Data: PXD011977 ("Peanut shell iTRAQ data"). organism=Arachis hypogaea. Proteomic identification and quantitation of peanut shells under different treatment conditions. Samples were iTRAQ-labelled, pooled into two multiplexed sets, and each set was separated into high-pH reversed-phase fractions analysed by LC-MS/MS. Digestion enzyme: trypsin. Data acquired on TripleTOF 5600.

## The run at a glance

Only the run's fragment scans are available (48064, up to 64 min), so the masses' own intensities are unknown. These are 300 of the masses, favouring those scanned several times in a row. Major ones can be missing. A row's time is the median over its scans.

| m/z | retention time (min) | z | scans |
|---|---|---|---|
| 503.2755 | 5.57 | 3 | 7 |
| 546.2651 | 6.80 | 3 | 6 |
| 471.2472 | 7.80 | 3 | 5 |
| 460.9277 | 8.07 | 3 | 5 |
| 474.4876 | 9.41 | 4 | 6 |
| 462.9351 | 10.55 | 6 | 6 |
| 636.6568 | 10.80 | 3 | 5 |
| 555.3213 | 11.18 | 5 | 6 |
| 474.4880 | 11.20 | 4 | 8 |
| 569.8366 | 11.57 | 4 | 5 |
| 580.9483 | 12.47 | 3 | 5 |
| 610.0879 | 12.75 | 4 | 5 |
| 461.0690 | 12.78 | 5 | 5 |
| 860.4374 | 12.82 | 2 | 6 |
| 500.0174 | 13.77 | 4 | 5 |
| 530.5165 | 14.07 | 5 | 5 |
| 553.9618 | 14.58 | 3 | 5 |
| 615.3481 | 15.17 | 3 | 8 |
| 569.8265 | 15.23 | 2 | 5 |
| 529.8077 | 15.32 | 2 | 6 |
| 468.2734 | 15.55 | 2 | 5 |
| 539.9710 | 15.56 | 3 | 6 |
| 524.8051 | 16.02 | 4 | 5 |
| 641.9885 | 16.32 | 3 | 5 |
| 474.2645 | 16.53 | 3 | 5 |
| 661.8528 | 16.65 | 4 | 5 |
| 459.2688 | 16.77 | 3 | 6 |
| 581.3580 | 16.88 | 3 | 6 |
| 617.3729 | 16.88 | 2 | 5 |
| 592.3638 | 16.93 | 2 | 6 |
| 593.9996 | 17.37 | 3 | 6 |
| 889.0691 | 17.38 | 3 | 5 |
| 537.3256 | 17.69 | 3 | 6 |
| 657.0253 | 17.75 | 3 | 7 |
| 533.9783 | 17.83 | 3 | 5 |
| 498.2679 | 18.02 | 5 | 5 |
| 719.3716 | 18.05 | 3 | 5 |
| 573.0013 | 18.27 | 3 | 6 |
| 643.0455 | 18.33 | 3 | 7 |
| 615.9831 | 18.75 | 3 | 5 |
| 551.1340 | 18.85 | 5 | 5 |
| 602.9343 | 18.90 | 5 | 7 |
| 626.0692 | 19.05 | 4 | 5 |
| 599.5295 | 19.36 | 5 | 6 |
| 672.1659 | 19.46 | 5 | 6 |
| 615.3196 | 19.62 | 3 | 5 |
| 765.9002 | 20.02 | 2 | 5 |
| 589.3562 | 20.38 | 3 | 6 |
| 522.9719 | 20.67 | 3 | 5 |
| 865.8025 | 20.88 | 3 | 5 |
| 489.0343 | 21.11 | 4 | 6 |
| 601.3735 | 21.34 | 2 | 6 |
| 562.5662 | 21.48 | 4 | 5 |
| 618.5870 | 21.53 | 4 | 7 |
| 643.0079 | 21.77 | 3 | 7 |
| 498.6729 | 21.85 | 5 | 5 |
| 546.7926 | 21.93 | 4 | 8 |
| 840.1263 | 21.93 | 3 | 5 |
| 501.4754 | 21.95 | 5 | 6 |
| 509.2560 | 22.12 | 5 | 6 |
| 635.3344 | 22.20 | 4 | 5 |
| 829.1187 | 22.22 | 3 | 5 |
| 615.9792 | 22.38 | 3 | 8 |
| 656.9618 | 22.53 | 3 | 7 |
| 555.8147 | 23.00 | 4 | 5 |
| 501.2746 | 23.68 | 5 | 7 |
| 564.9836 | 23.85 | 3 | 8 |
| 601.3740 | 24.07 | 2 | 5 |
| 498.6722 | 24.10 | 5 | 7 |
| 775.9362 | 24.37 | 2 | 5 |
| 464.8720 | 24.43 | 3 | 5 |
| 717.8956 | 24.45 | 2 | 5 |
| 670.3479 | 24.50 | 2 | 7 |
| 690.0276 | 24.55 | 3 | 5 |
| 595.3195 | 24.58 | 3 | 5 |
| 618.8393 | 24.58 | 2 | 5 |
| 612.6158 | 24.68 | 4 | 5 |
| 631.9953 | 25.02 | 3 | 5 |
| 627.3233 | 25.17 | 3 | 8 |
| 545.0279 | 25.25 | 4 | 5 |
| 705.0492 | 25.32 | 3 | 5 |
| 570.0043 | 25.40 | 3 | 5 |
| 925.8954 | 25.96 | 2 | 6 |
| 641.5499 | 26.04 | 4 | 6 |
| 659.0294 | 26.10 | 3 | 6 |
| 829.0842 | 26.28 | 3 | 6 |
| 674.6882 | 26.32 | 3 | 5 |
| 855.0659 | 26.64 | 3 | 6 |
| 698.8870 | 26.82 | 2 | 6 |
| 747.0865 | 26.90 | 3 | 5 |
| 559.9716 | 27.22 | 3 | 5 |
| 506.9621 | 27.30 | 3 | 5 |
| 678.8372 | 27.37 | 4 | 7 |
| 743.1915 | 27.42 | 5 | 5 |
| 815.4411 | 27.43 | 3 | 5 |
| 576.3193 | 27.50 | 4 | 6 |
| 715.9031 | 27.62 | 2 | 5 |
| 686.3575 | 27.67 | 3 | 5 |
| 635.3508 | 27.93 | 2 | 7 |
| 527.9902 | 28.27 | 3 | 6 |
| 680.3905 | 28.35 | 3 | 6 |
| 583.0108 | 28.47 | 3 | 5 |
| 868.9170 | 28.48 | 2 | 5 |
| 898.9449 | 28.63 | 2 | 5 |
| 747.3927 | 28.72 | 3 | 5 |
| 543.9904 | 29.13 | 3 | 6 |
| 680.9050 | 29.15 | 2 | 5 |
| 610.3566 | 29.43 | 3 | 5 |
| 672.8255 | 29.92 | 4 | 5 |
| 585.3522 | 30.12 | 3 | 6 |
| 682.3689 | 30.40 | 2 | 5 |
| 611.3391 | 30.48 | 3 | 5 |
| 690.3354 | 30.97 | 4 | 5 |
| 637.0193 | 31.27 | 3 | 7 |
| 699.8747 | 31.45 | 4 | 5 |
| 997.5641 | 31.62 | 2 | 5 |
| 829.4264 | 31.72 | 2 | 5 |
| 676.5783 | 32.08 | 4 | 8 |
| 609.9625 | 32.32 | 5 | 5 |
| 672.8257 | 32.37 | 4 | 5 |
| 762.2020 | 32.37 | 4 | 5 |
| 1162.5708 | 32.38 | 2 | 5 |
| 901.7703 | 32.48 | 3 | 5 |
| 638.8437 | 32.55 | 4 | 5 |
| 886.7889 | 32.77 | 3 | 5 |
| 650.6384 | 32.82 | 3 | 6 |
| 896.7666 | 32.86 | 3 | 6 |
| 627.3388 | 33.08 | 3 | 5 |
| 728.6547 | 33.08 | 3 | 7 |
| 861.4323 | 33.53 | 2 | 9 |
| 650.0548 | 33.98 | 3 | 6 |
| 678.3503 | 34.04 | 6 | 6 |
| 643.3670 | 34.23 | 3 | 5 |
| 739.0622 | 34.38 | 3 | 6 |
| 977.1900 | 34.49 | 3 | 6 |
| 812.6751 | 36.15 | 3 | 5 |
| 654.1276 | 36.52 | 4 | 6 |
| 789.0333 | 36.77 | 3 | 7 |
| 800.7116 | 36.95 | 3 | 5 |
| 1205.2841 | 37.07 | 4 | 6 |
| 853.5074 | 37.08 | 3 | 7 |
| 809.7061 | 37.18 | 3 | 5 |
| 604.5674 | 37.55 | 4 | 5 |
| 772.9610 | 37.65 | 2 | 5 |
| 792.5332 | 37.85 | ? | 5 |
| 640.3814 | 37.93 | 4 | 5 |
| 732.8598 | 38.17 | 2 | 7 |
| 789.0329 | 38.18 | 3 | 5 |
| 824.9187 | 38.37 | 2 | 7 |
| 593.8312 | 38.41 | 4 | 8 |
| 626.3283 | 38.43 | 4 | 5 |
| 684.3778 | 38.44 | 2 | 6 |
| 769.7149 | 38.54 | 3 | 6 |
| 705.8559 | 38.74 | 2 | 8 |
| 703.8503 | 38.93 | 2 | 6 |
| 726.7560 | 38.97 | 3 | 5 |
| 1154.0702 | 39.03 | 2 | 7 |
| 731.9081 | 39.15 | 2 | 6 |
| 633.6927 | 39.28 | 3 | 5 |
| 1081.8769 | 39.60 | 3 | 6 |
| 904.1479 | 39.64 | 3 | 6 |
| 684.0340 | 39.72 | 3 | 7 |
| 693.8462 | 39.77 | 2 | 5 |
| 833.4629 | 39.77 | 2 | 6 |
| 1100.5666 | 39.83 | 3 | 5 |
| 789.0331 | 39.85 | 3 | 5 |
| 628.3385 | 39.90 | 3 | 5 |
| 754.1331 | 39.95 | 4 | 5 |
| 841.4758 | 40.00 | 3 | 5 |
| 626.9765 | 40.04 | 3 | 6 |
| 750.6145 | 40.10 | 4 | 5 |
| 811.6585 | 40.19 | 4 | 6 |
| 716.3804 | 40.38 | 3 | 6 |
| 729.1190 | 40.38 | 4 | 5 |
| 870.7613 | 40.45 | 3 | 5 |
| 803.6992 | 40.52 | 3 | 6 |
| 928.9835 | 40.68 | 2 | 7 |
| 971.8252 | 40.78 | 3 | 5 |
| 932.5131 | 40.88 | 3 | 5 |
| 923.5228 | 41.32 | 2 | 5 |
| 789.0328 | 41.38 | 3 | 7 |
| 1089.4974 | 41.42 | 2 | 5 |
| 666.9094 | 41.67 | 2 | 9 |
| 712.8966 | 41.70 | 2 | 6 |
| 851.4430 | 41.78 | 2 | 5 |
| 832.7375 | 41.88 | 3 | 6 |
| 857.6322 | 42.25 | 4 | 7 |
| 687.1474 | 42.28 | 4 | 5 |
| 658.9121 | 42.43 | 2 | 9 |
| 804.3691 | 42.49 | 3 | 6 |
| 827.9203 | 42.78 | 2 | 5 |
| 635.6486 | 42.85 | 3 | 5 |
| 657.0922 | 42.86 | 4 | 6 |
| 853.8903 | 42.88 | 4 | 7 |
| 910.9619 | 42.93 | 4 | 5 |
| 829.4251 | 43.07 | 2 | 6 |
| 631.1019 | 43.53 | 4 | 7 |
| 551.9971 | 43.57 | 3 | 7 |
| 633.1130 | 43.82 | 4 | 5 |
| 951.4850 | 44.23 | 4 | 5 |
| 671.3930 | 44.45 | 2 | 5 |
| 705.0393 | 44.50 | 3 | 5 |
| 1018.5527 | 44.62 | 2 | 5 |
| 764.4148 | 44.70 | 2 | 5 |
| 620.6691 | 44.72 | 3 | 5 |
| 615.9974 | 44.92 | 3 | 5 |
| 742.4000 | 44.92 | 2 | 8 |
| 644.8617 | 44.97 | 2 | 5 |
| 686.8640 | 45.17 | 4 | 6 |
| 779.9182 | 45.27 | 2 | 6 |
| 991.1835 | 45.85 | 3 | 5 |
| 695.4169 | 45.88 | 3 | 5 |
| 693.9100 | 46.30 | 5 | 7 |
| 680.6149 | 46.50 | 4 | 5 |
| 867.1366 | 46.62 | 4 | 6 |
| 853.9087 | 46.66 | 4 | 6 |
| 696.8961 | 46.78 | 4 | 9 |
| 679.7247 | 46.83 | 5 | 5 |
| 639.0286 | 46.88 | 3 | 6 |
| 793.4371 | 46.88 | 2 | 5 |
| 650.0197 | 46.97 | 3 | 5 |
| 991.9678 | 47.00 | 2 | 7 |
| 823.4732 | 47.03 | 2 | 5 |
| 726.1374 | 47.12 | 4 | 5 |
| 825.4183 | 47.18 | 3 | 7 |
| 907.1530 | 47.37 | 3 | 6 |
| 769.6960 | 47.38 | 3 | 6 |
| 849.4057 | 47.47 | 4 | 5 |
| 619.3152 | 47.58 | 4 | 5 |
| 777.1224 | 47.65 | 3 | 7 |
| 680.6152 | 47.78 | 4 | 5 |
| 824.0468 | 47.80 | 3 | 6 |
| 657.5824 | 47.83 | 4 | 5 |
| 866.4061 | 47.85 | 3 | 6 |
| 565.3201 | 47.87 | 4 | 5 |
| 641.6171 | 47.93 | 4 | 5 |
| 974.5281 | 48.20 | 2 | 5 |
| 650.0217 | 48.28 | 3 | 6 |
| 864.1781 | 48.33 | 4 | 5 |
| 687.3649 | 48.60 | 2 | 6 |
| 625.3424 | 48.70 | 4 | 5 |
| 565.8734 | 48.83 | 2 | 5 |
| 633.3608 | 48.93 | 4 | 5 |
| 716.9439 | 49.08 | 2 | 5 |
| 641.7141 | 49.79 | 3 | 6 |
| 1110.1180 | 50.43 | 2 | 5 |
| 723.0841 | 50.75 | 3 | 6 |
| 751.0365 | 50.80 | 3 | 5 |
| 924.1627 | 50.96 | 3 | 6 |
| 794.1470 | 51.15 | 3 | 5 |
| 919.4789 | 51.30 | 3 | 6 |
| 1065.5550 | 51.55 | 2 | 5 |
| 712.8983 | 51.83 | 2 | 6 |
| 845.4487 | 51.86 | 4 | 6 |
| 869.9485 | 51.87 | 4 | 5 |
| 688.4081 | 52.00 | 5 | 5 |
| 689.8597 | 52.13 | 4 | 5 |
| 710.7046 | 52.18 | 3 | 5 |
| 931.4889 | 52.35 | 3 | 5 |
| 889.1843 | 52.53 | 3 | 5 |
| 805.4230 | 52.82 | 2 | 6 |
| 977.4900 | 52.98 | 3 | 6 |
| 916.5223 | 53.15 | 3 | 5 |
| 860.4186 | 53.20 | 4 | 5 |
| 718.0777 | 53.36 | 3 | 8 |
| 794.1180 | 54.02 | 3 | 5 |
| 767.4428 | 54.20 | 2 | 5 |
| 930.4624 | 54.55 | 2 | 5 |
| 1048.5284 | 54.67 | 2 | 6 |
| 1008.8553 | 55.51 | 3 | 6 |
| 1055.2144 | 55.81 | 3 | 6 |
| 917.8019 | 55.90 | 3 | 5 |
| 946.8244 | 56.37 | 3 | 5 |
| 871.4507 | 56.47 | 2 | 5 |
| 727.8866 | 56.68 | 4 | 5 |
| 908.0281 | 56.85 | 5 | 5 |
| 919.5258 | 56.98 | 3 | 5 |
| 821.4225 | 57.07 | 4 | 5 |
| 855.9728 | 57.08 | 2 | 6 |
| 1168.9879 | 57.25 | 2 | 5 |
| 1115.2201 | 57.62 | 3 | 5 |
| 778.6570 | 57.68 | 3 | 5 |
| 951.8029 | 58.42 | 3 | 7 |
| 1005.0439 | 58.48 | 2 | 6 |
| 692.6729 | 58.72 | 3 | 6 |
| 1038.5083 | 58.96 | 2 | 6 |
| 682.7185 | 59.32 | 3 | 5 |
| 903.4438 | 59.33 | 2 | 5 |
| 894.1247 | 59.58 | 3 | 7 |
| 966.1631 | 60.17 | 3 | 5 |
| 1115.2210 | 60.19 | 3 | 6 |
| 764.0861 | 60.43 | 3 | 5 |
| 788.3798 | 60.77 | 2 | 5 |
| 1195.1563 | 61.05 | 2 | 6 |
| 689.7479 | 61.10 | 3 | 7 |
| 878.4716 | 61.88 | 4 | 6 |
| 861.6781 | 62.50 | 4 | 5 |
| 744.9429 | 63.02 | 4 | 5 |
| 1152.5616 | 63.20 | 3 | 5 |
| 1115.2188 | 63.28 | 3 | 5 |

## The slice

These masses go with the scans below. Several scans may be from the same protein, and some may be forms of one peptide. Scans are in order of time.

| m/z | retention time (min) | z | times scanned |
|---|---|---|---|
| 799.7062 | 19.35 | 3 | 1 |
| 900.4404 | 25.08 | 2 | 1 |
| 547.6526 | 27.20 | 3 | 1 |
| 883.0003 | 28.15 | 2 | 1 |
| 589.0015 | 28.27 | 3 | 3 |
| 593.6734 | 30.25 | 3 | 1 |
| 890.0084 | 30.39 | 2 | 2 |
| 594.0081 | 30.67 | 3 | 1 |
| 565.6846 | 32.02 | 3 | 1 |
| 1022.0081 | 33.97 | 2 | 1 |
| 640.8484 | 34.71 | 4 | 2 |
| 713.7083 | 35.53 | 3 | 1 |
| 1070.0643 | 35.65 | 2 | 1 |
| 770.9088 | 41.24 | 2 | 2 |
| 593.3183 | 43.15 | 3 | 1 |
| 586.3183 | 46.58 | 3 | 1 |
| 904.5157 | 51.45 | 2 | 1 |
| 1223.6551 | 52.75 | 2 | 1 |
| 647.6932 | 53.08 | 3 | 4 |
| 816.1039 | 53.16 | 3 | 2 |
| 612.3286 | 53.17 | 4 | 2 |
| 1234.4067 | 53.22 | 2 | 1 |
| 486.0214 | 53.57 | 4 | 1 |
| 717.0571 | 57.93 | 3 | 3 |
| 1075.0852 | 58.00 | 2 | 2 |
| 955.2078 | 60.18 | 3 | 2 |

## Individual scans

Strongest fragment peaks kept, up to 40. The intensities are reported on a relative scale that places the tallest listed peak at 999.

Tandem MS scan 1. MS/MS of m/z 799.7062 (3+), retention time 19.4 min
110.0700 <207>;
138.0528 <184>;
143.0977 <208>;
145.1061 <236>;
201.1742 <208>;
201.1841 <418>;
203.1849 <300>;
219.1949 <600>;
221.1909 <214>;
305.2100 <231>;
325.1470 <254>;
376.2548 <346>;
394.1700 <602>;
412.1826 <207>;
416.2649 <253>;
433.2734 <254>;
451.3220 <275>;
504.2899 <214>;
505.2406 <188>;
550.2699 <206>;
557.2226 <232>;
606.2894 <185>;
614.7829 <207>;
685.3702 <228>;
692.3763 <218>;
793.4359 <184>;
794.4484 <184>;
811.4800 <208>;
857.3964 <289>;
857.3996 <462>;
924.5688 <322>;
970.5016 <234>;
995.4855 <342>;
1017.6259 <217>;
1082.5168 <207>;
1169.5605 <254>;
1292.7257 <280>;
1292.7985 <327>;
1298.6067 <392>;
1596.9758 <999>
Top candidate: none found

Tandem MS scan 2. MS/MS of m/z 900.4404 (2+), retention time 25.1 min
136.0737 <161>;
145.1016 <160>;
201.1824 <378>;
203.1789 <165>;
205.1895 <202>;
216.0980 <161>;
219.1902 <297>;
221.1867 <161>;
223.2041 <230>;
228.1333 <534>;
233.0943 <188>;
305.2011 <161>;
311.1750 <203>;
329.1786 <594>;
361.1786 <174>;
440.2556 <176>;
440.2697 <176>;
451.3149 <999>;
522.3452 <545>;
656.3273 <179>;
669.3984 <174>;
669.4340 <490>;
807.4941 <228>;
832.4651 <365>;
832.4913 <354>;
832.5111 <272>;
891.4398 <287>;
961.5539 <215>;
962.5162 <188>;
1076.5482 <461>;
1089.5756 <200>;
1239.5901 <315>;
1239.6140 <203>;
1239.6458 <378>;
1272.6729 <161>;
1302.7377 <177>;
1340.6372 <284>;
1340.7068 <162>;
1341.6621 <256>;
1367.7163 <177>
Top candidate: INTMTYDEYFAK(+304.21) - firm
Source protein: ATP synthase subunit d, mitochondrial (Ahy_A09g041504, A0A444XT34)
Interpreted peaks: 136.0737: Y immonium; 216.0980: internal-NT; 228.1333: b2; 233.0943: internal-TM; 311.1750: b3-H2O; 329.1786: b3; 451.3149: y1; 522.3452: y2; 832.4913: y4; 891.4398: precursor-H2O++; 1076.5482: y6; 1239.6140: y7; 1340.6372: y8

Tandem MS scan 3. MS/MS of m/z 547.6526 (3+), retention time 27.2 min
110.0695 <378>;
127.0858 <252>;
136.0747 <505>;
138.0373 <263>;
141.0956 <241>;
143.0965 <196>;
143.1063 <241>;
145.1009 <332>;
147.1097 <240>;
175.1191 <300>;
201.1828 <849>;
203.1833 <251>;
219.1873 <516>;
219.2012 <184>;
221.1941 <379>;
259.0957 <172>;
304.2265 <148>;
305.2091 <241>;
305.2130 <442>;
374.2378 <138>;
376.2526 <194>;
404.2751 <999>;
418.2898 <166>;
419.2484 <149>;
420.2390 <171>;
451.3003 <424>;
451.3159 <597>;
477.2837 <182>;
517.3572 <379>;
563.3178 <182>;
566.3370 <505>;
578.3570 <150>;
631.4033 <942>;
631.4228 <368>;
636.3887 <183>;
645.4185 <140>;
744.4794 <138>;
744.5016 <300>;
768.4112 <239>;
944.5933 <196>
Top candidate: (+304.21)-VLNLEAMDK(+304.21) - firm
Source protein: ADP-ribosylation factor-like protein 2 (Ahy_A01g002844, A0A445ERT0)
Interpreted peaks: 305.2091: cleaved tag; 404.2751: b1; 451.3159: y1; 517.3572: b2; 566.3370: y2; 631.4033: b3; 744.4794: b4; 768.4112: y4

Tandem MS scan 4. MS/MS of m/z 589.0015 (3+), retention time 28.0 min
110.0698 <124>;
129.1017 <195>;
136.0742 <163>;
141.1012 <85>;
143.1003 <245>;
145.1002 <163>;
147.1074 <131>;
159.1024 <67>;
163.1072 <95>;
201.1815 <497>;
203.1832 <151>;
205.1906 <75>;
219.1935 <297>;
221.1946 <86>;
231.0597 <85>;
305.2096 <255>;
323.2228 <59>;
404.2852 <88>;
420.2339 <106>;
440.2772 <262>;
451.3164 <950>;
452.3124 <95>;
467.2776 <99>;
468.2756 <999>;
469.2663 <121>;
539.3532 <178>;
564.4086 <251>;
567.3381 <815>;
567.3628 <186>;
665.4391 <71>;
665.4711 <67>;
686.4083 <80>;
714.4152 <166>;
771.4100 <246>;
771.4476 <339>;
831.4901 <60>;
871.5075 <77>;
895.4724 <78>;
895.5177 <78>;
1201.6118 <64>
Top candidate: (+304.21)-YVFGVDDTLK(+304.21) - firm
Source protein: eRF1/Pelota-like N-terminal domain-containing protein (Ahy_A06g029360, A0A445CT80)
Interpreted peaks: 136.0742: Y immonium; 231.0597: internal-DD; 440.2772: a1; 451.3164: y1; 468.2756: b1; 539.3532: a2; 564.4086: y2; 567.3381: b2; 665.4391: y3; 686.4083: a3; 714.4152: b3; 771.4476: b4; 895.5177: y5; 1201.6118: b8

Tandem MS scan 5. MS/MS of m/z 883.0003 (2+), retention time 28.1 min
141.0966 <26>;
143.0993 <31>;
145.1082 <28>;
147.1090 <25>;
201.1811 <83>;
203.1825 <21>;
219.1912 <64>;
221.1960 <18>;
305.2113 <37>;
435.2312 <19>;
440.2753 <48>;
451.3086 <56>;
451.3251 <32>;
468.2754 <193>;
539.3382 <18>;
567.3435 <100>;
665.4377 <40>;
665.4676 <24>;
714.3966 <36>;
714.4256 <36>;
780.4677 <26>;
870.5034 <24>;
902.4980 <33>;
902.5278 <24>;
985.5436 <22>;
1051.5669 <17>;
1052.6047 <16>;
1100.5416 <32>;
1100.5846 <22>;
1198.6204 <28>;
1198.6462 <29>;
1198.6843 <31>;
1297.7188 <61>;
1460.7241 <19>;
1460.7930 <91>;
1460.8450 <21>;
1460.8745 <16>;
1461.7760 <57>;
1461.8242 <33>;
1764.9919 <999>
The same neutral mass as scan 4, in a different charge state and at about the same time. Shared peaks include scan 4's b1, b2, b3, y1 and y3.
Top candidate: (+304.21)-YVFGVDDTLK(+304.21) - firm
Source protein: eRF1/Pelota-like N-terminal domain-containing protein (Ahy_A06g029360, A0A445CT80)
Interpreted peaks: 305.2113: cleaved tag; 440.2753: a1; 451.3251: y1; 468.2754: b1; 567.3435: b2; 665.4377: y3; 714.4256: b3; 780.4677: y4; 870.5034: b5; 985.5436: b6; 1100.5416: b7; 1198.6462: y8; 1297.7188: y9; 1764.9919: precursor

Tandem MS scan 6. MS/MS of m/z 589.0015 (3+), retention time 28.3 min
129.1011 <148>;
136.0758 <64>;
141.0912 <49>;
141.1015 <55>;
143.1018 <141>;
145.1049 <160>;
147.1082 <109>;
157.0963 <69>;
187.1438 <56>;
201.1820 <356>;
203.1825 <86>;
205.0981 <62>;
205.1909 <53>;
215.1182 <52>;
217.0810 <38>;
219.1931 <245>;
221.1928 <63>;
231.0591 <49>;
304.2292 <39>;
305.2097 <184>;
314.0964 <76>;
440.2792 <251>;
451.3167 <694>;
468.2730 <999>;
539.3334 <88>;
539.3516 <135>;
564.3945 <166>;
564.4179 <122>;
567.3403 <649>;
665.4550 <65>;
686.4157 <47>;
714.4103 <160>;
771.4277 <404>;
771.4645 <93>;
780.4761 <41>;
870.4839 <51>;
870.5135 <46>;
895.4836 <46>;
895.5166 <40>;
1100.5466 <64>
Same precursor as scan 4 and at about the same time. Recurring here: scan 4's b1, b2, b3, y1, y2, y3 and y5.
Top candidate: (+304.21)-YVFGVDDTLK(+304.21) - firm
Source protein: eRF1/Pelota-like N-terminal domain-containing protein (Ahy_A06g029360, A0A445CT80)
Interpreted peaks: 129.1011: internal-GV-CO; 136.0758: Y immonium; 157.0963: internal-GV; 205.0981: internal-FG; 217.0810: internal-DT; 231.0591: internal-DD; 305.2097: cleaved tag; 440.2792: a1; 451.3167: y1; 468.2730: b1; 539.3516: a2; 564.3945: y2; 567.3403: b2; 665.4550: y3; 686.4157: a3; 714.4103: b3; 771.4277: b4; 780.4761: y4; 870.5135: b5; 895.5166: y5; 1100.5466: b7

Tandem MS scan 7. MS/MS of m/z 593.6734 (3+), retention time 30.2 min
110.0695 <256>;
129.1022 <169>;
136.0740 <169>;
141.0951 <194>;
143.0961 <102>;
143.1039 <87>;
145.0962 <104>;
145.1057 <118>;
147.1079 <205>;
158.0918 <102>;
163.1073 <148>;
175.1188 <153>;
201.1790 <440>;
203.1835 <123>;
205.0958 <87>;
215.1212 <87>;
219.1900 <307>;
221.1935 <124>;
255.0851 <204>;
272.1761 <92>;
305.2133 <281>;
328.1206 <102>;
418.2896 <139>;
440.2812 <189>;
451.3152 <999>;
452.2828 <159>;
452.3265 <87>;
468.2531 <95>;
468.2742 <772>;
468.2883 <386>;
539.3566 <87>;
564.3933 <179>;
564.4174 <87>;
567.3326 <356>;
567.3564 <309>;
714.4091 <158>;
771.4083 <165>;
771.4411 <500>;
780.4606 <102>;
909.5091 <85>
Top candidate: (+304.21)-YVFGVEDTLK(+304.21) - firm
Source protein: a variant or close relative of eRF1/Pelota-like N-terminal domain-containing protein (Ahy_A06g029360, A0A445CT80)
Interpreted peaks: 136.0740: Y immonium; 305.2133: cleaved tag; 440.2812: a1; 451.3152: y1; 468.2742: b1; 539.3566: a2; 564.3933: y2; 567.3326: b2; 714.4091: b3; 771.4411: b4; 780.4606: y4; 909.5091: y5

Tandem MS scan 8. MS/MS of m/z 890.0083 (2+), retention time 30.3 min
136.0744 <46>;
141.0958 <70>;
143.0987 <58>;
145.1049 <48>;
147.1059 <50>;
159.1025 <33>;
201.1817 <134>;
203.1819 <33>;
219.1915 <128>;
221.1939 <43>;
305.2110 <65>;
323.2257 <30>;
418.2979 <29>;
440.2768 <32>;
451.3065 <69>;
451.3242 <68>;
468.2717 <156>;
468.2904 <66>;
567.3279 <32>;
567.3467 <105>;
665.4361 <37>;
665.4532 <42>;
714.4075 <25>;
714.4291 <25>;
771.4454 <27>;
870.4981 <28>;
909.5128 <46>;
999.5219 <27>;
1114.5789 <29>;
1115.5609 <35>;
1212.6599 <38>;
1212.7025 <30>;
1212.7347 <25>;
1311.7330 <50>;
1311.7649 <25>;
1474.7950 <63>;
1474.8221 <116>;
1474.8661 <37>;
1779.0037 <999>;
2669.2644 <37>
The same neutral mass as scan 7, at another charge and at about the same time. Shared peaks include scan 7's b1, b2, b3, b4, y1 and y5.
Top candidate: (+304.21)-YVFGVEDTLK(+304.21) - firm
Source protein: a variant or close relative of eRF1/Pelota-like N-terminal domain-containing protein (Ahy_A06g029360, A0A445CT80)
Interpreted peaks: 136.0744: Y immonium; 305.2110: cleaved tag; 440.2768: a1; 451.3242: y1; 468.2717: b1; 567.3467: b2; 665.4532: y3; 714.4075: b3; 771.4454: b4; 870.4981: b5; 909.5128: y5; 999.5219: b6; 1114.5789: b7; 1212.6599: y8; 1311.7330: y9; 1779.0037: precursor

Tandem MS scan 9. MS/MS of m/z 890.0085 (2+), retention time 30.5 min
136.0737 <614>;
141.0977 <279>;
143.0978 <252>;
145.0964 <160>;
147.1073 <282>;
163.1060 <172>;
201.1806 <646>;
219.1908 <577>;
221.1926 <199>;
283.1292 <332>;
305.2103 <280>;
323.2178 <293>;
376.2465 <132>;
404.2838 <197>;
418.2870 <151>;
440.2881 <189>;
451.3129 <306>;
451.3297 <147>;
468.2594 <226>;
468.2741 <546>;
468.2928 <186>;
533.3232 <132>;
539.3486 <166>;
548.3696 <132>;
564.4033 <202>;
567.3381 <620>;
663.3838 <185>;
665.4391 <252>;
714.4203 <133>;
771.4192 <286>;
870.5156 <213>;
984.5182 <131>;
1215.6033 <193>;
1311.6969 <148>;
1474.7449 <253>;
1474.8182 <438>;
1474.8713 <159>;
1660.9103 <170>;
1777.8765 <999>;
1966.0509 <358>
The same precursor as scan 8 and at about the same time. The peaks in common include that scan's b1, b2, b3, b5, y1 and y3.
Top candidate: (+304.21)-YVFGVEDTLK(+304.21) - firm
Source protein: a variant or close relative of eRF1/Pelota-like N-terminal domain-containing protein (Ahy_A06g029360, A0A445CT80)
Interpreted peaks: 136.0737: Y immonium; 305.2103: cleaved tag; 440.2881: a1; 451.3129: y1; 468.2741: b1; 539.3486: a2; 564.4033: y2; 567.3381: b2; 665.4391: y3; 714.4203: b3; 771.4192: b4; 870.5156: b5; 1215.6033: b8

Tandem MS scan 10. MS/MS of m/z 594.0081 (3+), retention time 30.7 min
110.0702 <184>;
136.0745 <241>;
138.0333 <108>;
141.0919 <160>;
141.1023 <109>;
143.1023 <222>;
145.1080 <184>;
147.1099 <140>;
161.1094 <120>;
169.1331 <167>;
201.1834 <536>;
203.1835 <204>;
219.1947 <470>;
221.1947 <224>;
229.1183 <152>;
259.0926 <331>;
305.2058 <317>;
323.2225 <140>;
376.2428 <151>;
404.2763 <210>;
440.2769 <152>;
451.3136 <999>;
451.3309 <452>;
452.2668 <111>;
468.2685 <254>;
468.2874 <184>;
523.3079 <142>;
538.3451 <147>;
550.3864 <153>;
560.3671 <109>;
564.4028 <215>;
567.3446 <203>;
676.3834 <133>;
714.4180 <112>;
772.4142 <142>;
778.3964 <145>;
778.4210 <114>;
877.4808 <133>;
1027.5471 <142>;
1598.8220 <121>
Top candidate: (+304.21)-YVFGVEDTLK(+304.21) at M+1 - firm
Source protein: a variant or close relative of eRF1/Pelota-like N-terminal domain-containing protein (Ahy_A06g029360, A0A445CT80)
Interpreted peaks: 136.0745: Y immonium; 440.2769: a1; 451.3136: y1; 468.2685: b1; 564.4028: y2; 567.3446: b2; 714.4180: b3

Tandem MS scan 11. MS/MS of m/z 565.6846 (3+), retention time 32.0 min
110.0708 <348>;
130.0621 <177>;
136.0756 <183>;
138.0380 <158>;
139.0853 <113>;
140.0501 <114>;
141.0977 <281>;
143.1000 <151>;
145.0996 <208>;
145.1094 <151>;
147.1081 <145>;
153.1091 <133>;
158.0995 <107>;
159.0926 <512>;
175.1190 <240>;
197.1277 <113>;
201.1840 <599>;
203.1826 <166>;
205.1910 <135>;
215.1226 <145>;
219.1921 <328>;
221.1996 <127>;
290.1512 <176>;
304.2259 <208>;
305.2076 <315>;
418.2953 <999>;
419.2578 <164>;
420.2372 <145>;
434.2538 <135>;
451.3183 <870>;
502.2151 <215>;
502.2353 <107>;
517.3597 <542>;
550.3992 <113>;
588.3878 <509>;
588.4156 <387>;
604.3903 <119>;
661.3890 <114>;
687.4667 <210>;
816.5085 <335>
Top candidate: (+304.21)-IVAVELDTVK(+304.21) - fair
Source protein: non-specific serine/threonine protein kinase (Ahy_Scaffold1g107251, A0A444WV41), if the peptide is right
Interpreted peaks: 418.2953: b1; 451.3183: y1; 517.3597: b2; 687.4667: b4; 816.5085: b5

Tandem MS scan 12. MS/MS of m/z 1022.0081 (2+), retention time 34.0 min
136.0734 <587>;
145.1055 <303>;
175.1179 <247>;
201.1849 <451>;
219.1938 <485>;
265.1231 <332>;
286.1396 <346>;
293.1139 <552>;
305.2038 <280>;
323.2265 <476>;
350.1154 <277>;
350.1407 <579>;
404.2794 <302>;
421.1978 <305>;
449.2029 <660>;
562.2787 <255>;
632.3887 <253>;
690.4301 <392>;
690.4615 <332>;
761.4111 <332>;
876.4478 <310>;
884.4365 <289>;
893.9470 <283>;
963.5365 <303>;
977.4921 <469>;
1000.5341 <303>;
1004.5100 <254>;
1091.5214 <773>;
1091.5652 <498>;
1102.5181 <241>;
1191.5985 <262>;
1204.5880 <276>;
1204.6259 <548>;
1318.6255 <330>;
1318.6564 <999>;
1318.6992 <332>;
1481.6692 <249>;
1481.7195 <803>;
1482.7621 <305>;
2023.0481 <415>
Top candidate: YEGVLYNINTDESSIGLR - firm
Source protein: Protein decapping 5 (Ahy_B04g072343, A0A444ZN50)
Interpreted peaks: 136.0734: Y immonium; 175.1179: y1; 265.1231: a2; 286.1396: internal-EGV; 293.1139: b2; 350.1407: b3; 449.2029: b4; 562.2787: b5; 761.4111: y7; 876.4478: y8; 977.4921: y9; 1091.5214: y10; 1204.6259: y11; 1318.6564: y12; 1481.6692: b13-NH3; 1481.7195: y13

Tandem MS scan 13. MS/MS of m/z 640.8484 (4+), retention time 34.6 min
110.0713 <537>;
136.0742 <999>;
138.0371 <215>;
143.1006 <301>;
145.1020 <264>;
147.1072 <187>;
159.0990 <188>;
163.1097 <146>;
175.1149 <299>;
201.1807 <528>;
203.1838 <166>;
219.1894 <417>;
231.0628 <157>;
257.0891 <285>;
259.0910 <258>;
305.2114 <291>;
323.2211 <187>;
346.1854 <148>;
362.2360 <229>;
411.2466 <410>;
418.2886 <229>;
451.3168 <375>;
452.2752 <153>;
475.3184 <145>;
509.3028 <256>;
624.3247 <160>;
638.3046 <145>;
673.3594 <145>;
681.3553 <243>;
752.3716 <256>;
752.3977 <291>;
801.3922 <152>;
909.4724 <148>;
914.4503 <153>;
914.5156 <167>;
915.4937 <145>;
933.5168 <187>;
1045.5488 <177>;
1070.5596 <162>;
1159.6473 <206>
Top candidate: (+304.21)-IEFGGTHLGVQPSPVVAAFSSR - tentative
Source protein: Subtilisin-like protease SBT1.7 (Ahy_A08g038924, A0A445BUN6), if the peptide is right
Interpreted peaks: 110.0713: H immonium; 305.2114: cleaved tag; 418.2886: b1; 915.4937: y9-H2O; 933.5168: y9; 1159.6473: b8

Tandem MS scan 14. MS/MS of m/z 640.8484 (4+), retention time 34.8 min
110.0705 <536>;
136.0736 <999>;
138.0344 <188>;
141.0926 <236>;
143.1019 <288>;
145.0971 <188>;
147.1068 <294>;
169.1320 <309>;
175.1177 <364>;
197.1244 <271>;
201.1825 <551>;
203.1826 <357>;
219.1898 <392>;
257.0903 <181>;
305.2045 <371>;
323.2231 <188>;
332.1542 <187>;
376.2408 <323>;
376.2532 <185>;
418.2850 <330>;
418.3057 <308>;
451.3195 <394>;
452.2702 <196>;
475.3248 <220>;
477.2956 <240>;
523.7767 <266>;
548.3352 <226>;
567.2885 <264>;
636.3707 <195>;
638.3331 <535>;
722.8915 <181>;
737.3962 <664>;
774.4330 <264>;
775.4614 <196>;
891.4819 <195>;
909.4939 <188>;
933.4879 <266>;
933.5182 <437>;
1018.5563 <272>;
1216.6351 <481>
Top candidate: (+304.21)-IEFGGTHLGVQPSPVVAAFSSR - good
Source protein: Subtilisin-like protease SBT1.7 (Ahy_A08g038924, A0A445BUN6)
Interpreted peaks: 110.0705: H immonium; 175.1177: y1; 332.1542: y3-NH3; 523.7767: b7++; 567.2885: y5; 638.3331: y6; 737.3962: y7; 891.4819: b6-H2O; 909.4939: b6; 933.5182: y9

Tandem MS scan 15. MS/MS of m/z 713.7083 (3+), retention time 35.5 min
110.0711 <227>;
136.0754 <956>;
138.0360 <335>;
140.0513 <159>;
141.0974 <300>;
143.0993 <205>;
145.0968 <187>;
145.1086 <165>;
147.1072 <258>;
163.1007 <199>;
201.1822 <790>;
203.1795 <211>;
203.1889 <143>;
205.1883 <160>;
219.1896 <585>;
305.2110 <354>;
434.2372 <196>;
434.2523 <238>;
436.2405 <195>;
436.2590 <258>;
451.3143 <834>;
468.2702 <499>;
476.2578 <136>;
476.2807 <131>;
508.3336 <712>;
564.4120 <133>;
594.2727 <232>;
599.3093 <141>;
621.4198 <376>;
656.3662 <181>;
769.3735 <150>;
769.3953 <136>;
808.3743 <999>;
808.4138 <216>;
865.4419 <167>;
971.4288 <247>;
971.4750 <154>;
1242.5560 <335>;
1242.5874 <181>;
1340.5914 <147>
Top candidate: (+304.21)-EC(+57.02)VDYVGN(+0.98)YLLGK(+304.21) - good
Source protein: Stem 28 kDa glycoprotein (Ahy_B09g095017, A0A444XCQ6)
Interpreted peaks: 136.0754: Y immonium; 305.2110: cleaved tag; 434.2523: b1; 451.3143: y1; 508.3336: y2; 594.2727: b2; 621.4198: y3; 808.3743: b4; 971.4288: b5; 1242.5560: b8

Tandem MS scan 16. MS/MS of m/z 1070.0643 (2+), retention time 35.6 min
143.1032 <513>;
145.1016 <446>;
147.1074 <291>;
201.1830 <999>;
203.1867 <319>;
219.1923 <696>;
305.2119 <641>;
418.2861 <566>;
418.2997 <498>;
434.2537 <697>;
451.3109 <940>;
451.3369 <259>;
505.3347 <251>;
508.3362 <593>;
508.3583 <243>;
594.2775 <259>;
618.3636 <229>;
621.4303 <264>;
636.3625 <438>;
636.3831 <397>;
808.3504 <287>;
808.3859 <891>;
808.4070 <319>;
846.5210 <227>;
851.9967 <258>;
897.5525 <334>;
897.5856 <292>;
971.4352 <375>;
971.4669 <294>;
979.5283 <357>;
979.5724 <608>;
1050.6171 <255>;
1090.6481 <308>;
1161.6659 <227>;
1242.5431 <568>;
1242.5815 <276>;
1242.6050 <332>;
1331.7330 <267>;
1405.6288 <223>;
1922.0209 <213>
The same neutral mass as scan 15, at another charge and at about the same time. Recurring here: scan 15's b1, b2, b4, b5, b8, y1, y2 and y3.
Top candidate: (+304.21)-EC(+57.02)VDYVGN(+0.98)YLLGK(+304.21) - firm
Source protein: Stem 28 kDa glycoprotein (Ahy_B09g095017, A0A444XCQ6)
Interpreted peaks: 305.2119: cleaved tag; 434.2537: b1; 451.3109: y1; 508.3362: y2; 594.2775: b2; 621.4303: y3; 808.3859: b4; 897.5856: y5; 971.4352: b5; 1242.5431: b8; 1331.7330: y9; 1405.6288: b9

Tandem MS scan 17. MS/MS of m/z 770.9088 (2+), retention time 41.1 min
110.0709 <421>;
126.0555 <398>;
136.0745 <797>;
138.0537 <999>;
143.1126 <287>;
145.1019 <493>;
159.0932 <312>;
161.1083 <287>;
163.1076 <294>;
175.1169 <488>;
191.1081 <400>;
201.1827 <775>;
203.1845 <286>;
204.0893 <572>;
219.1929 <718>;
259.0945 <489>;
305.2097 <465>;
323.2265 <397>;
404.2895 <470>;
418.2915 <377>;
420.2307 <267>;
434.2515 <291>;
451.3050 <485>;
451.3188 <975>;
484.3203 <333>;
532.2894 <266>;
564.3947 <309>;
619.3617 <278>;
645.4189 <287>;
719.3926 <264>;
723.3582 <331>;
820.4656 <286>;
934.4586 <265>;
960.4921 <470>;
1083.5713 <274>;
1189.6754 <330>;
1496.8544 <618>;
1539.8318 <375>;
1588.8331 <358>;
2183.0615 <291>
Top candidate: unassigned

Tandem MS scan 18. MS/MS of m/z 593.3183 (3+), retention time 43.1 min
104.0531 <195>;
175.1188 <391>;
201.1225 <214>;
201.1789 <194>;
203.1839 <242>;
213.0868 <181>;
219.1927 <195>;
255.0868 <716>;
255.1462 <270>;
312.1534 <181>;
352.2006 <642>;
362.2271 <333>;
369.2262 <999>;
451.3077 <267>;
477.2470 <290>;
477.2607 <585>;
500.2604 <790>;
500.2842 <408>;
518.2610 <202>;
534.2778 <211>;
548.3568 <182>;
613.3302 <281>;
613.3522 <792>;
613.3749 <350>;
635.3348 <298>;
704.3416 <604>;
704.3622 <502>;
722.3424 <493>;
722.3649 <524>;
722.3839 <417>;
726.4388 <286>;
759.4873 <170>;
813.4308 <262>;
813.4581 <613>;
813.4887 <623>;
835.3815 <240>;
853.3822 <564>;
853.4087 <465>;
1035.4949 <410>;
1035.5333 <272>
Top candidate: (+304.21)-GNGTSMISLIMPPR - firm
Source protein: eRF1/Pelota-like N-terminal domain-containing protein (Ahy_A06g029360, A0A445CT80)
Interpreted peaks: 104.0531: M immonium; 175.1188: y1; 201.1225: internal-IS; 255.1462: y2-NH3; 352.2006: y3-NH3; 362.2271: b1; 369.2262: y3; 500.2604: y4; 613.3522: y5; 704.3416: b5-NH3; 726.4388: y6; 813.4581: y7; 835.3815: b6-NH3; 1035.4949: b8-NH3

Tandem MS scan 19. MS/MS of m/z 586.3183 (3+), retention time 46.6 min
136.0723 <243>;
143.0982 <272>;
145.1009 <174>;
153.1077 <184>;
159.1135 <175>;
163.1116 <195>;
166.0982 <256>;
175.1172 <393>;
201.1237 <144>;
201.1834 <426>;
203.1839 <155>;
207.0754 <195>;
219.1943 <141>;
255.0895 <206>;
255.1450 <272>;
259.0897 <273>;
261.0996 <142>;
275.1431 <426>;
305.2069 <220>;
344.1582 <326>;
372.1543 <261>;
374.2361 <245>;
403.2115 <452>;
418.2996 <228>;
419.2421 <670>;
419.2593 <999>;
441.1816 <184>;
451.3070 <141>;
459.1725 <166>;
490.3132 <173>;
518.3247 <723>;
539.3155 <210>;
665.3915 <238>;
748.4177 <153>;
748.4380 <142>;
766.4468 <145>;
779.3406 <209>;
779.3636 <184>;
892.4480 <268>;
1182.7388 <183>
Top candidate: (+304.21)-NVFTVINFDMPR - firm
Source protein: RNA helicase (Ahy_B06g079787, A0A444YG69)
Interpreted peaks: 175.1172: y1; 255.1450: y2-NH3; 403.2115: y3; 419.2593: b1; 518.3247: b2; 665.3915: b3; 748.4380: b4-H2O; 766.4468: b4; 779.3406: y6; 892.4480: y7

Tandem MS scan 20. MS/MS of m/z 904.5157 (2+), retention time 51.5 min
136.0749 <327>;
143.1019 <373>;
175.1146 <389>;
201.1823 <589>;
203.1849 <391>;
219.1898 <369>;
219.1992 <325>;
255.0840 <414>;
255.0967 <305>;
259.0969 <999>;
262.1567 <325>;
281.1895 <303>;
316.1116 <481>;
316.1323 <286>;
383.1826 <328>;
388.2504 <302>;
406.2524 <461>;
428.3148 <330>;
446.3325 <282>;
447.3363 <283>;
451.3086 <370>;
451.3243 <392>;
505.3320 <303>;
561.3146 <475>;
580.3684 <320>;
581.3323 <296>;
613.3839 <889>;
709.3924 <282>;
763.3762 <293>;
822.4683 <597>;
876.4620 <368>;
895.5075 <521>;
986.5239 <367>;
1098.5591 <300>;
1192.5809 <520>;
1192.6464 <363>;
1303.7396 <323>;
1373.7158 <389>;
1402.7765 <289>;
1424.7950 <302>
Top candidate: (+304.21)-TVSLNLLSDMAAIR - good
Source protein: Protein ROOT HAIR DEFECTIVE 3 homolog (Ahy_A04g020298, A0A445DHD2)
Interpreted peaks: 406.2524: b1; 505.3320: b2; 561.3146: y5; 763.3762: y7; 876.4620: y8; 895.5075: precursor-H2O++; 1402.7765: y13

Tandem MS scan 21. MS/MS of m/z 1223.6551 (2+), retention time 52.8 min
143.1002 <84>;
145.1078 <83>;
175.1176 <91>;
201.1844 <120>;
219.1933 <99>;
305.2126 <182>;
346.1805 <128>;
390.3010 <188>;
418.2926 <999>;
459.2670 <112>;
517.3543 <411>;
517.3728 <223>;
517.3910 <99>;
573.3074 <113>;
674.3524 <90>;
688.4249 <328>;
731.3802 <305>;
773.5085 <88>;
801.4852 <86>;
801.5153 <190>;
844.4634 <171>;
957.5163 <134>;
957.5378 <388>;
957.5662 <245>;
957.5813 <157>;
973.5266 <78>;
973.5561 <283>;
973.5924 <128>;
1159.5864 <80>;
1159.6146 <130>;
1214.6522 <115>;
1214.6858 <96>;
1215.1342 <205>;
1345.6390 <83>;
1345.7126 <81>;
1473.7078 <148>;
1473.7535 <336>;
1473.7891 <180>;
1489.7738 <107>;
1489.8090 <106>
Top candidate: (+304.21)-IVGNIGDQWSDILGTNIGNR - firm
Source protein: Stem 28 kDa glycoprotein (Ahy_B09g095017, A0A444XCQ6)
Interpreted peaks: 175.1176: y1; 305.2126: cleaved tag; 346.1805: y3; 390.3010: a1; 418.2926: b1; 459.2670: y4; 517.3728: b2; 573.3074: y5; 674.3524: y6; 688.4249: b4; 731.3802: y7; 801.5153: b5; 844.4634: y8; 957.5378: y9; 973.5561: b7; 1159.6146: y11; 1214.6522: precursor-H2O++; 1215.1342: precursor-NH3++; 1345.7126: y12; 1473.7535: y13; 1489.7738: b11

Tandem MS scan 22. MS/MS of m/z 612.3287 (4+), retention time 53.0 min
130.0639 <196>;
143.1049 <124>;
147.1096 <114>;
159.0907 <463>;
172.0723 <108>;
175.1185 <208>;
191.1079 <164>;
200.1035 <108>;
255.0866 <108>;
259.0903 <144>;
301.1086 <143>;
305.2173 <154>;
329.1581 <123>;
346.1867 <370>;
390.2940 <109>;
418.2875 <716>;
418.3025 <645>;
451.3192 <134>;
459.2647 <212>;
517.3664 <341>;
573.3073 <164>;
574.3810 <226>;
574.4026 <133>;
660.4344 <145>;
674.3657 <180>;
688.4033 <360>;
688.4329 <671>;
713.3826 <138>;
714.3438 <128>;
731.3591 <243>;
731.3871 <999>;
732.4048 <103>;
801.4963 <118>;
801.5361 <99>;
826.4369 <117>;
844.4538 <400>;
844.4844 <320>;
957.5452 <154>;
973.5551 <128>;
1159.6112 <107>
The same neutral mass as scan 21, at another charge and at about the same time. Recurring here: that scan's y3, y4, y5, y6, y7, y8, y9 and y11.
Top candidate: (+304.21)-IVGNIGDQWSDILGTNIGNR - firm
Source protein: Stem 28 kDa glycoprotein (Ahy_B09g095017, A0A444XCQ6)
Interpreted peaks: 159.0907: W immonium; 172.0723: internal-GN; 175.1185: y1; 329.1581: y3-NH3; 346.1867: y3; 390.2940: a1; 418.3025: b1; 459.2647: y4; 517.3664: b2; 573.3073: y5; 574.3810: b3; 660.4344: a4; 674.3657: y6; 688.4329: b4; 713.3826: y7-H2O; 714.3438: y7-NH3; 731.3871: y7; 826.4369: y8-H2O; 844.4538: y8; 957.5452: y9; 973.5551: b7; 1159.6112: y11

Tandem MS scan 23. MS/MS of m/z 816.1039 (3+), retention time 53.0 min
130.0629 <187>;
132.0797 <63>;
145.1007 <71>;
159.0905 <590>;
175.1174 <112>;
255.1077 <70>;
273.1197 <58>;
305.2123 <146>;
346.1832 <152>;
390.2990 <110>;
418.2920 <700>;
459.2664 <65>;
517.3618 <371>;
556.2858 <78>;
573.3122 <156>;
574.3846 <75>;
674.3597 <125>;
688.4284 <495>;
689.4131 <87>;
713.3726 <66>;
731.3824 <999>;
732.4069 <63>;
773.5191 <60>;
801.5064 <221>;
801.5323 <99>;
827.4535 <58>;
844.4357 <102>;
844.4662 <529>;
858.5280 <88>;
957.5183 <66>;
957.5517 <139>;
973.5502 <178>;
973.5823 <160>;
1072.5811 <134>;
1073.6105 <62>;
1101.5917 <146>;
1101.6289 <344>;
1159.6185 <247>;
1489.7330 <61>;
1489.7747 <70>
Same neutral mass as scan 22, in a different charge state and at about the same time. Recurring here: scan 22's y3, y4, y5, y6, y7, y8, y9 and y11.
Top candidate: (+304.21)-IVGNIGDQWSDILGTNIGNR - firm
Source protein: Stem 28 kDa glycoprotein (Ahy_B09g095017, A0A444XCQ6)
Interpreted peaks: 159.0905: W immonium; 175.1174: y1; 255.1077: internal-GTN-H2O; 273.1197: internal-GTN; 305.2123: cleaved tag; 346.1832: y3; 390.2990: a1; 418.2920: b1; 459.2664: y4; 517.3618: b2; 556.2858: y5-NH3; 573.3122: y5; 574.3846: b3; 674.3597: y6; 688.4284: b4; 713.3726: y7-H2O; 731.3824: y7; 773.5191: a5; 801.5064: b5; 827.4535: y8-NH3; 844.4662: y8; 858.5280: b6; 957.5517: y9; 973.5502: b7; 1072.5811: y10; 1101.6289: b8; 1159.6185: y11; 1489.7747: b11

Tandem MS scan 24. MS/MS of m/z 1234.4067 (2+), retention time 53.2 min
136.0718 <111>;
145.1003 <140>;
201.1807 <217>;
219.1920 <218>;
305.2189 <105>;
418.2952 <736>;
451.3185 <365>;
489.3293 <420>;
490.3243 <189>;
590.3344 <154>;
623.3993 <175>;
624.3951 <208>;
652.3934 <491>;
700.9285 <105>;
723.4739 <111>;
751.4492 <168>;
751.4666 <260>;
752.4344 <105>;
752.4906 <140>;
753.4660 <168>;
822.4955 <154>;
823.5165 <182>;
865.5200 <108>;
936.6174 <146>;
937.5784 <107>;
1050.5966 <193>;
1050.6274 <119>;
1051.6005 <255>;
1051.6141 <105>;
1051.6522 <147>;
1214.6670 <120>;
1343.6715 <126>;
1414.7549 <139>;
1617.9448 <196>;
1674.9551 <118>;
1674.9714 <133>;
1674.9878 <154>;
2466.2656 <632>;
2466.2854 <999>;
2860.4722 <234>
Top candidate: no confident match

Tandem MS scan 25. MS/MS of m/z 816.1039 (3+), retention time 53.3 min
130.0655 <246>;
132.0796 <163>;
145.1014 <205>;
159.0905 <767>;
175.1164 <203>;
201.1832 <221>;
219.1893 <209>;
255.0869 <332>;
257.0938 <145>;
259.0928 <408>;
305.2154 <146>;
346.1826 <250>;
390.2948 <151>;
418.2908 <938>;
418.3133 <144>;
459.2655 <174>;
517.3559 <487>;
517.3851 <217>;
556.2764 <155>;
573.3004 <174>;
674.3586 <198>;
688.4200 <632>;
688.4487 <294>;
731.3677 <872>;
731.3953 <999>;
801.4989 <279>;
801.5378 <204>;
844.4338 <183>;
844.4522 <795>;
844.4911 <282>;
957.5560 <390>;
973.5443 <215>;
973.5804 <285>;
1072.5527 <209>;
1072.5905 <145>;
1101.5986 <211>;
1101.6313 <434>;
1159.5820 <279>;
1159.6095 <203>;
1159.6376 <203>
The same precursor as scan 23 and at about the same time. Shared peaks include scan 23's y4, y5, y6, y7, y8, y9, y10 and y11.
Top candidate: (+304.21)-IVGNIGDQWSDILGTNIGNR - firm
Source protein: Stem 28 kDa glycoprotein (Ahy_B09g095017, A0A444XCQ6)
Interpreted peaks: 159.0905: W immonium; 175.1164: y1; 346.1826: y3; 390.2948: a1; 418.2908: b1; 459.2655: y4; 517.3559: b2; 556.2764: y5-NH3; 573.3004: y5; 674.3586: y6; 688.4200: b4; 731.3677: y7; 801.4989: b5; 844.4522: y8; 957.5560: y9; 973.5443: b7; 1072.5905: y10; 1101.6313: b8; 1159.6095: y11

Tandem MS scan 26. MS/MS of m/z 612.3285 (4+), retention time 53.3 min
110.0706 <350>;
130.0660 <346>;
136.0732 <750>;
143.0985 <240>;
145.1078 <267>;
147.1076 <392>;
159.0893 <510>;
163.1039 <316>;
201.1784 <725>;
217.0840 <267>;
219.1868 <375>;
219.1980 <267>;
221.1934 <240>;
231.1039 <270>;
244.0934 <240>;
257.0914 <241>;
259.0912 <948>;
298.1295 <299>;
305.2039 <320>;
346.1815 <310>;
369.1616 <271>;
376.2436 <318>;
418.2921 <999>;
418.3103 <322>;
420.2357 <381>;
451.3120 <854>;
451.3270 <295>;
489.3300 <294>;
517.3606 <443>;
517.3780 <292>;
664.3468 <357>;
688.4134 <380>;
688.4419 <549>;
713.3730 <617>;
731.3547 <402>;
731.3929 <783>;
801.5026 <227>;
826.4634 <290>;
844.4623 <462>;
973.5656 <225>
The same precursor as scan 22 and at about the same time. The peaks in common include that scan's b1, b2, b4, b7, y3, y7 and y8.
Top candidate: (+304.21)-IVGNIGDQWSDILGTNIGNR - good
Source protein: Stem 28 kDa glycoprotein (Ahy_B09g095017, A0A444XCQ6)
Interpreted peaks: 159.0893: W immonium; 346.1815: y3; 418.2921: b1; 517.3606: b2; 664.3468: y12-H2O++; 688.4419: b4; 713.3730: y7-H2O; 731.3929: y7; 801.5026: b5; 826.4634: y8-H2O; 844.4623: y8; 973.5656: b7

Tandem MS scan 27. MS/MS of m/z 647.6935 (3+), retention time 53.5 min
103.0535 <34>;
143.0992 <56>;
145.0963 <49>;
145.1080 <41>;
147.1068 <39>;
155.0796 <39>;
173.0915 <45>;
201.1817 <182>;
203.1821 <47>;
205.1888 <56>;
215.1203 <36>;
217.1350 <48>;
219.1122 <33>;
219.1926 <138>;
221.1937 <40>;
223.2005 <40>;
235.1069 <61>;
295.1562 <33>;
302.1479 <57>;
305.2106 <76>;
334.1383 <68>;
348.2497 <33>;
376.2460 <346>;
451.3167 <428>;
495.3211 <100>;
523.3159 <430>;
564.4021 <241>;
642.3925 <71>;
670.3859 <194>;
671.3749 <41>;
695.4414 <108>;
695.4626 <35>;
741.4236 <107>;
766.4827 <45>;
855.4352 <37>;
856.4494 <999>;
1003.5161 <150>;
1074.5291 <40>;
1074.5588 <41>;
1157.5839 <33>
Top candidate: (+304.21)-AFFADFATAMIK(+304.21) - firm
Source protein: Peroxidase (Ahy_B07g087267, A0A444YBL7)
Interpreted peaks: 145.0963: internal-AT-CO; 155.0796: internal-AT-H2O; 173.0915: internal-AT; 219.1122: internal-FA; 305.2106: cleaved tag; 334.1383: internal-FAD; 376.2460: b1; 451.3167: y1; 495.3211: a2; 523.3159: b2; 564.4021: y2; 642.3925: a3; 670.3859: b3; 695.4414: y3; 741.4236: b4; 766.4827: y4; 856.4494: b5; 1003.5161: b6; 1074.5588: b7; 1157.5839: b8-H2O

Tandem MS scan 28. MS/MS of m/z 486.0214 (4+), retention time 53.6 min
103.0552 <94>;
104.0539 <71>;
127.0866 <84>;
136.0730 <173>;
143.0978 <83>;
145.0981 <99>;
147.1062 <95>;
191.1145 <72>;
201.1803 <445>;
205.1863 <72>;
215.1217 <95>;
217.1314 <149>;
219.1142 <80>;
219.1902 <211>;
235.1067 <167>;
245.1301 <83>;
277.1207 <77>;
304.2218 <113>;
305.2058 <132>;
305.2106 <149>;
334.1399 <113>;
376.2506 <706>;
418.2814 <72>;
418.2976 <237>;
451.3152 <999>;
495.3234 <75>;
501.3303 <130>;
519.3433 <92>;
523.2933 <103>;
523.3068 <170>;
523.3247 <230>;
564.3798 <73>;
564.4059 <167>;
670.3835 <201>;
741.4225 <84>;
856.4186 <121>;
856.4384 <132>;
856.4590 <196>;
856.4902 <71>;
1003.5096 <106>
The same neutral mass as scan 27, at another charge and at about the same time. The peaks in common include scan 27's b1, b2, b3, b4, b5, b6, y1 and y2.
Top candidate: (+304.21)-AFFADFATAMIK(+304.21) - firm
Source protein: Peroxidase (Ahy_B07g087267, A0A444YBL7)
Interpreted peaks: 104.0539: M immonium; 219.1142: internal-FA; 245.1301: internal-MI; 305.2106: cleaved tag; 334.1399: internal-FAD; 376.2506: b1; 451.3152: y1; 495.3234: a2; 523.3247: b2; 564.4059: y2; 670.3835: b3; 741.4225: b4; 856.4590: b5; 1003.5096: b6

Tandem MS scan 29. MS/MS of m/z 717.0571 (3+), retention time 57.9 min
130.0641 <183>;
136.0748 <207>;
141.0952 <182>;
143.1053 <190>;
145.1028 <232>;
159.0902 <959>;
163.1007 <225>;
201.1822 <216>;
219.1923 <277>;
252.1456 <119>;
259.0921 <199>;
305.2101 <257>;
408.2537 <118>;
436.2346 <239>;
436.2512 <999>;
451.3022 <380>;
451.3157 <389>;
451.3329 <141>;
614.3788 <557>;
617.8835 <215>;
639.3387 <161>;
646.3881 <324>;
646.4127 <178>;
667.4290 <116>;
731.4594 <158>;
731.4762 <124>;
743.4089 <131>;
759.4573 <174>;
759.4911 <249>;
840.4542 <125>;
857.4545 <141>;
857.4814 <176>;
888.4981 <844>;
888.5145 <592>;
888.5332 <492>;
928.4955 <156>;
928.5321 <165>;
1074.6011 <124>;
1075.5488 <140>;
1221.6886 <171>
Top candidate: (+304.21)-MPLLEWFANEYK(+304.21) - firm
Source protein: eRF1/Pelota-like N-terminal domain-containing protein (Ahy_A06g029360, A0A445CT80)
Interpreted peaks: 136.0748: Y immonium; 159.0902: W immonium; 305.2101: cleaved tag; 408.2537: a1; 436.2512: b1; 451.3157: y1; 614.3788: y2; 646.3881: b3; 857.4545: y4; 888.5145: b5; 928.4955: y5; 1074.6011: b6

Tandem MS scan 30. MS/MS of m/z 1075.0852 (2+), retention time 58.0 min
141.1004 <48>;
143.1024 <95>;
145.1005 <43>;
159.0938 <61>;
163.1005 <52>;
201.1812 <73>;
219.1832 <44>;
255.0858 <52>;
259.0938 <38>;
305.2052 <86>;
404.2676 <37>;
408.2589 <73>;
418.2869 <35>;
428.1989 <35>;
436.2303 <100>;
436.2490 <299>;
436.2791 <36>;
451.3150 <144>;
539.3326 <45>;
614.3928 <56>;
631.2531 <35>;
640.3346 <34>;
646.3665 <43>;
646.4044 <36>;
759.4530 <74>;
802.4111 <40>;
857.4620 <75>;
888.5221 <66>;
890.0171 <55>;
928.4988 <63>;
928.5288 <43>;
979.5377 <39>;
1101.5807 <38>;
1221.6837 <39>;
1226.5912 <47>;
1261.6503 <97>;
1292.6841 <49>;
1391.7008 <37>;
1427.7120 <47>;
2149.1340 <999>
The same neutral mass as scan 29, in a different charge state and at about the same time. Recurring here: scan 29's b1, b5, y1, y2, y4 and y5.
Top candidate: (+304.21)-MPLLEWFANEYK(+304.21) - firm
Source protein: eRF1/Pelota-like N-terminal domain-containing protein (Ahy_A06g029360, A0A445CT80)
Interpreted peaks: 159.0938: W immonium; 408.2589: a1; 436.2490: b1; 451.3150: y1; 614.3928: y2; 857.4620: y4; 888.5221: b5; 928.4988: y5; 1221.6837: b7; 1261.6503: y7; 1292.6841: b8

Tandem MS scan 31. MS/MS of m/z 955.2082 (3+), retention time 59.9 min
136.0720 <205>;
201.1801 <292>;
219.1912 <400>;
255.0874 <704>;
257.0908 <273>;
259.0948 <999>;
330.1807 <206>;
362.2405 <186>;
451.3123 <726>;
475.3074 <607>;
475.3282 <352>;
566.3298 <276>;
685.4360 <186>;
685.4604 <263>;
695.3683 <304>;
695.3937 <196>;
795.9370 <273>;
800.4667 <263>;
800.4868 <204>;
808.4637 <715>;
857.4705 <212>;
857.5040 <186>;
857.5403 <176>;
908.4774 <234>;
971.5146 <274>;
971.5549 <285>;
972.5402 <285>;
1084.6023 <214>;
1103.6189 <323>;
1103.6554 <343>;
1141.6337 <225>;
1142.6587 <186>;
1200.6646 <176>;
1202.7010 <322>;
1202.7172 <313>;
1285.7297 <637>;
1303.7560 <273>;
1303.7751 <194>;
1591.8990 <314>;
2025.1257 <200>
Top candidate: (+304.21)-YNNDSHNVLK(+304.21)VNATSFK(+304.21) - tentative
Source protein: Phytocyanin domain-containing protein (Ahy_A06g029168, A0A445CSP9), if the peptide is right
Interpreted peaks: 451.3123: y1; 857.5040: y5; 971.5549: y6; 1084.6023: y14++; 1141.6337: y15++

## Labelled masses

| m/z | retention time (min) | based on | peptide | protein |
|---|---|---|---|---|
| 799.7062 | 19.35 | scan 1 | unlabelled | - |
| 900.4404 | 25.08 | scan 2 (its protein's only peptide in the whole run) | INTMTYDEYFAK(+304.21) | ATP synthase subunit d, mitochondrial (A0A444XT34) (rests on one peptide) |
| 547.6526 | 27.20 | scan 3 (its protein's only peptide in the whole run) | (+304.21)-VLNLEAMDK(+304.21) | ADP-ribosylation factor-like protein 2 (A0A445ERT0) (rests on one peptide) |
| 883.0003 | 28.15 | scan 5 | (+304.21)-YVFGVDDTLK(+304.21) | eRF1/Pelota-like N-terminal domain-containing protein (A0A445CT80) |
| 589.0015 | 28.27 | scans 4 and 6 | (+304.21)-YVFGVDDTLK(+304.21) | eRF1/Pelota-like N-terminal domain-containing protein (A0A445CT80) |
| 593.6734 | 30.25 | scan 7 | (+304.21)-YVFGVEDTLK(+304.21) | a variant or close relative of eRF1/Pelota-like N-terminal domain-containing protein (A0A445CT80) |
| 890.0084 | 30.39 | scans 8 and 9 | (+304.21)-YVFGVEDTLK(+304.21) | a variant or close relative of eRF1/Pelota-like N-terminal domain-containing protein (A0A445CT80) |
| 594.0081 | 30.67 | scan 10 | (+304.21)-YVFGVEDTLK(+304.21) at M+1 | a variant or close relative of eRF1/Pelota-like N-terminal domain-containing protein (A0A445CT80) |
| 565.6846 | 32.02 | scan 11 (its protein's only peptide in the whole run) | (+304.21)-IVAVELDTVK(+304.21) (uncertain) | non-specific serine/threonine protein kinase (A0A444WV41), if the peptide is right (rests on one peptide) |
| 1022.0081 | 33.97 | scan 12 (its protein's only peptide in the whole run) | YEGVLYNINTDESSIGLR | Protein decapping 5 (A0A444ZN50) (rests on one peptide) |
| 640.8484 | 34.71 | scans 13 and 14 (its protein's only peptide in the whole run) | (+304.21)-IEFGGTHLGVQPSPVVAAFSSR | Subtilisin-like protease SBT1.7 (A0A445BUN6) (rests on one peptide) |
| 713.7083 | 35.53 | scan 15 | (+304.21)-EC(+57.02)VDYVGN(+0.98)YLLGK(+304.21) | Stem 28 kDa glycoprotein (A0A444XCQ6) |
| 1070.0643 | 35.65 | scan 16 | (+304.21)-EC(+57.02)VDYVGN(+0.98)YLLGK(+304.21) | Stem 28 kDa glycoprotein (A0A444XCQ6) |
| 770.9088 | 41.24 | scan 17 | unlabelled | - |
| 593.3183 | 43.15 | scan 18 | (+304.21)-GNGTSMISLIMPPR | eRF1/Pelota-like N-terminal domain-containing protein (A0A445CT80) |
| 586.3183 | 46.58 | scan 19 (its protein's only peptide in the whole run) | (+304.21)-NVFTVINFDMPR | RNA helicase (A0A444YG69) (rests on one peptide) |
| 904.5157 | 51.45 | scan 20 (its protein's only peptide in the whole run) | (+304.21)-TVSLNLLSDMAAIR | Protein ROOT HAIR DEFECTIVE 3 homolog (A0A445DHD2) (rests on one peptide) |
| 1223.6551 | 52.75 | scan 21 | (+304.21)-IVGNIGDQWSDILGTNIGNR | Stem 28 kDa glycoprotein (A0A444XCQ6) |
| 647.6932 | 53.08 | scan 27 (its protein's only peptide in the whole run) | (+304.21)-AFFADFATAMIK(+304.21) | Peroxidase (A0A444YBL7) (rests on one peptide) |
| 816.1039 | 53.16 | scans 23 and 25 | (+304.21)-IVGNIGDQWSDILGTNIGNR | Stem 28 kDa glycoprotein (A0A444XCQ6) |
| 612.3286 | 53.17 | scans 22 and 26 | (+304.21)-IVGNIGDQWSDILGTNIGNR | Stem 28 kDa glycoprotein (A0A444XCQ6) |
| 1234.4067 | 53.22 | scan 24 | unlabelled | - |
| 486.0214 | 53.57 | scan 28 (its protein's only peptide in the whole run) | (+304.21)-AFFADFATAMIK(+304.21) | Peroxidase (A0A444YBL7) (rests on one peptide) |
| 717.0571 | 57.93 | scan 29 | (+304.21)-MPLLEWFANEYK(+304.21) | eRF1/Pelota-like N-terminal domain-containing protein (A0A445CT80) |
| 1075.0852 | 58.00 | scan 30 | (+304.21)-MPLLEWFANEYK(+304.21) | eRF1/Pelota-like N-terminal domain-containing protein (A0A445CT80) |
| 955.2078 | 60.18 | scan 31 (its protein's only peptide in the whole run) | (+304.21)-YNNDSHNVLK(+304.21)VNATSFK(+304.21) (uncertain) | Phytocyanin domain-containing protein (A0A445CSP9), if the peptide is right (rests on one peptide) |

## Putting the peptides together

- Scans 4, 5, 6, 7, 8, 9, 10, 18, 29 and 30: 4 peptides of eRF1/Pelota-like N-terminal domain-containing protein (Ahy_A06g029360, A0A445CT80) or of its close relatives.
- Scans 15, 16, 21, 22, 23, 25 and 26: 2 peptides of Stem 28 kDa glycoprotein (Ahy_B09g095017, A0A444XCQ6). These scans cover residues 76-88 and 237-256 of its 268 residues.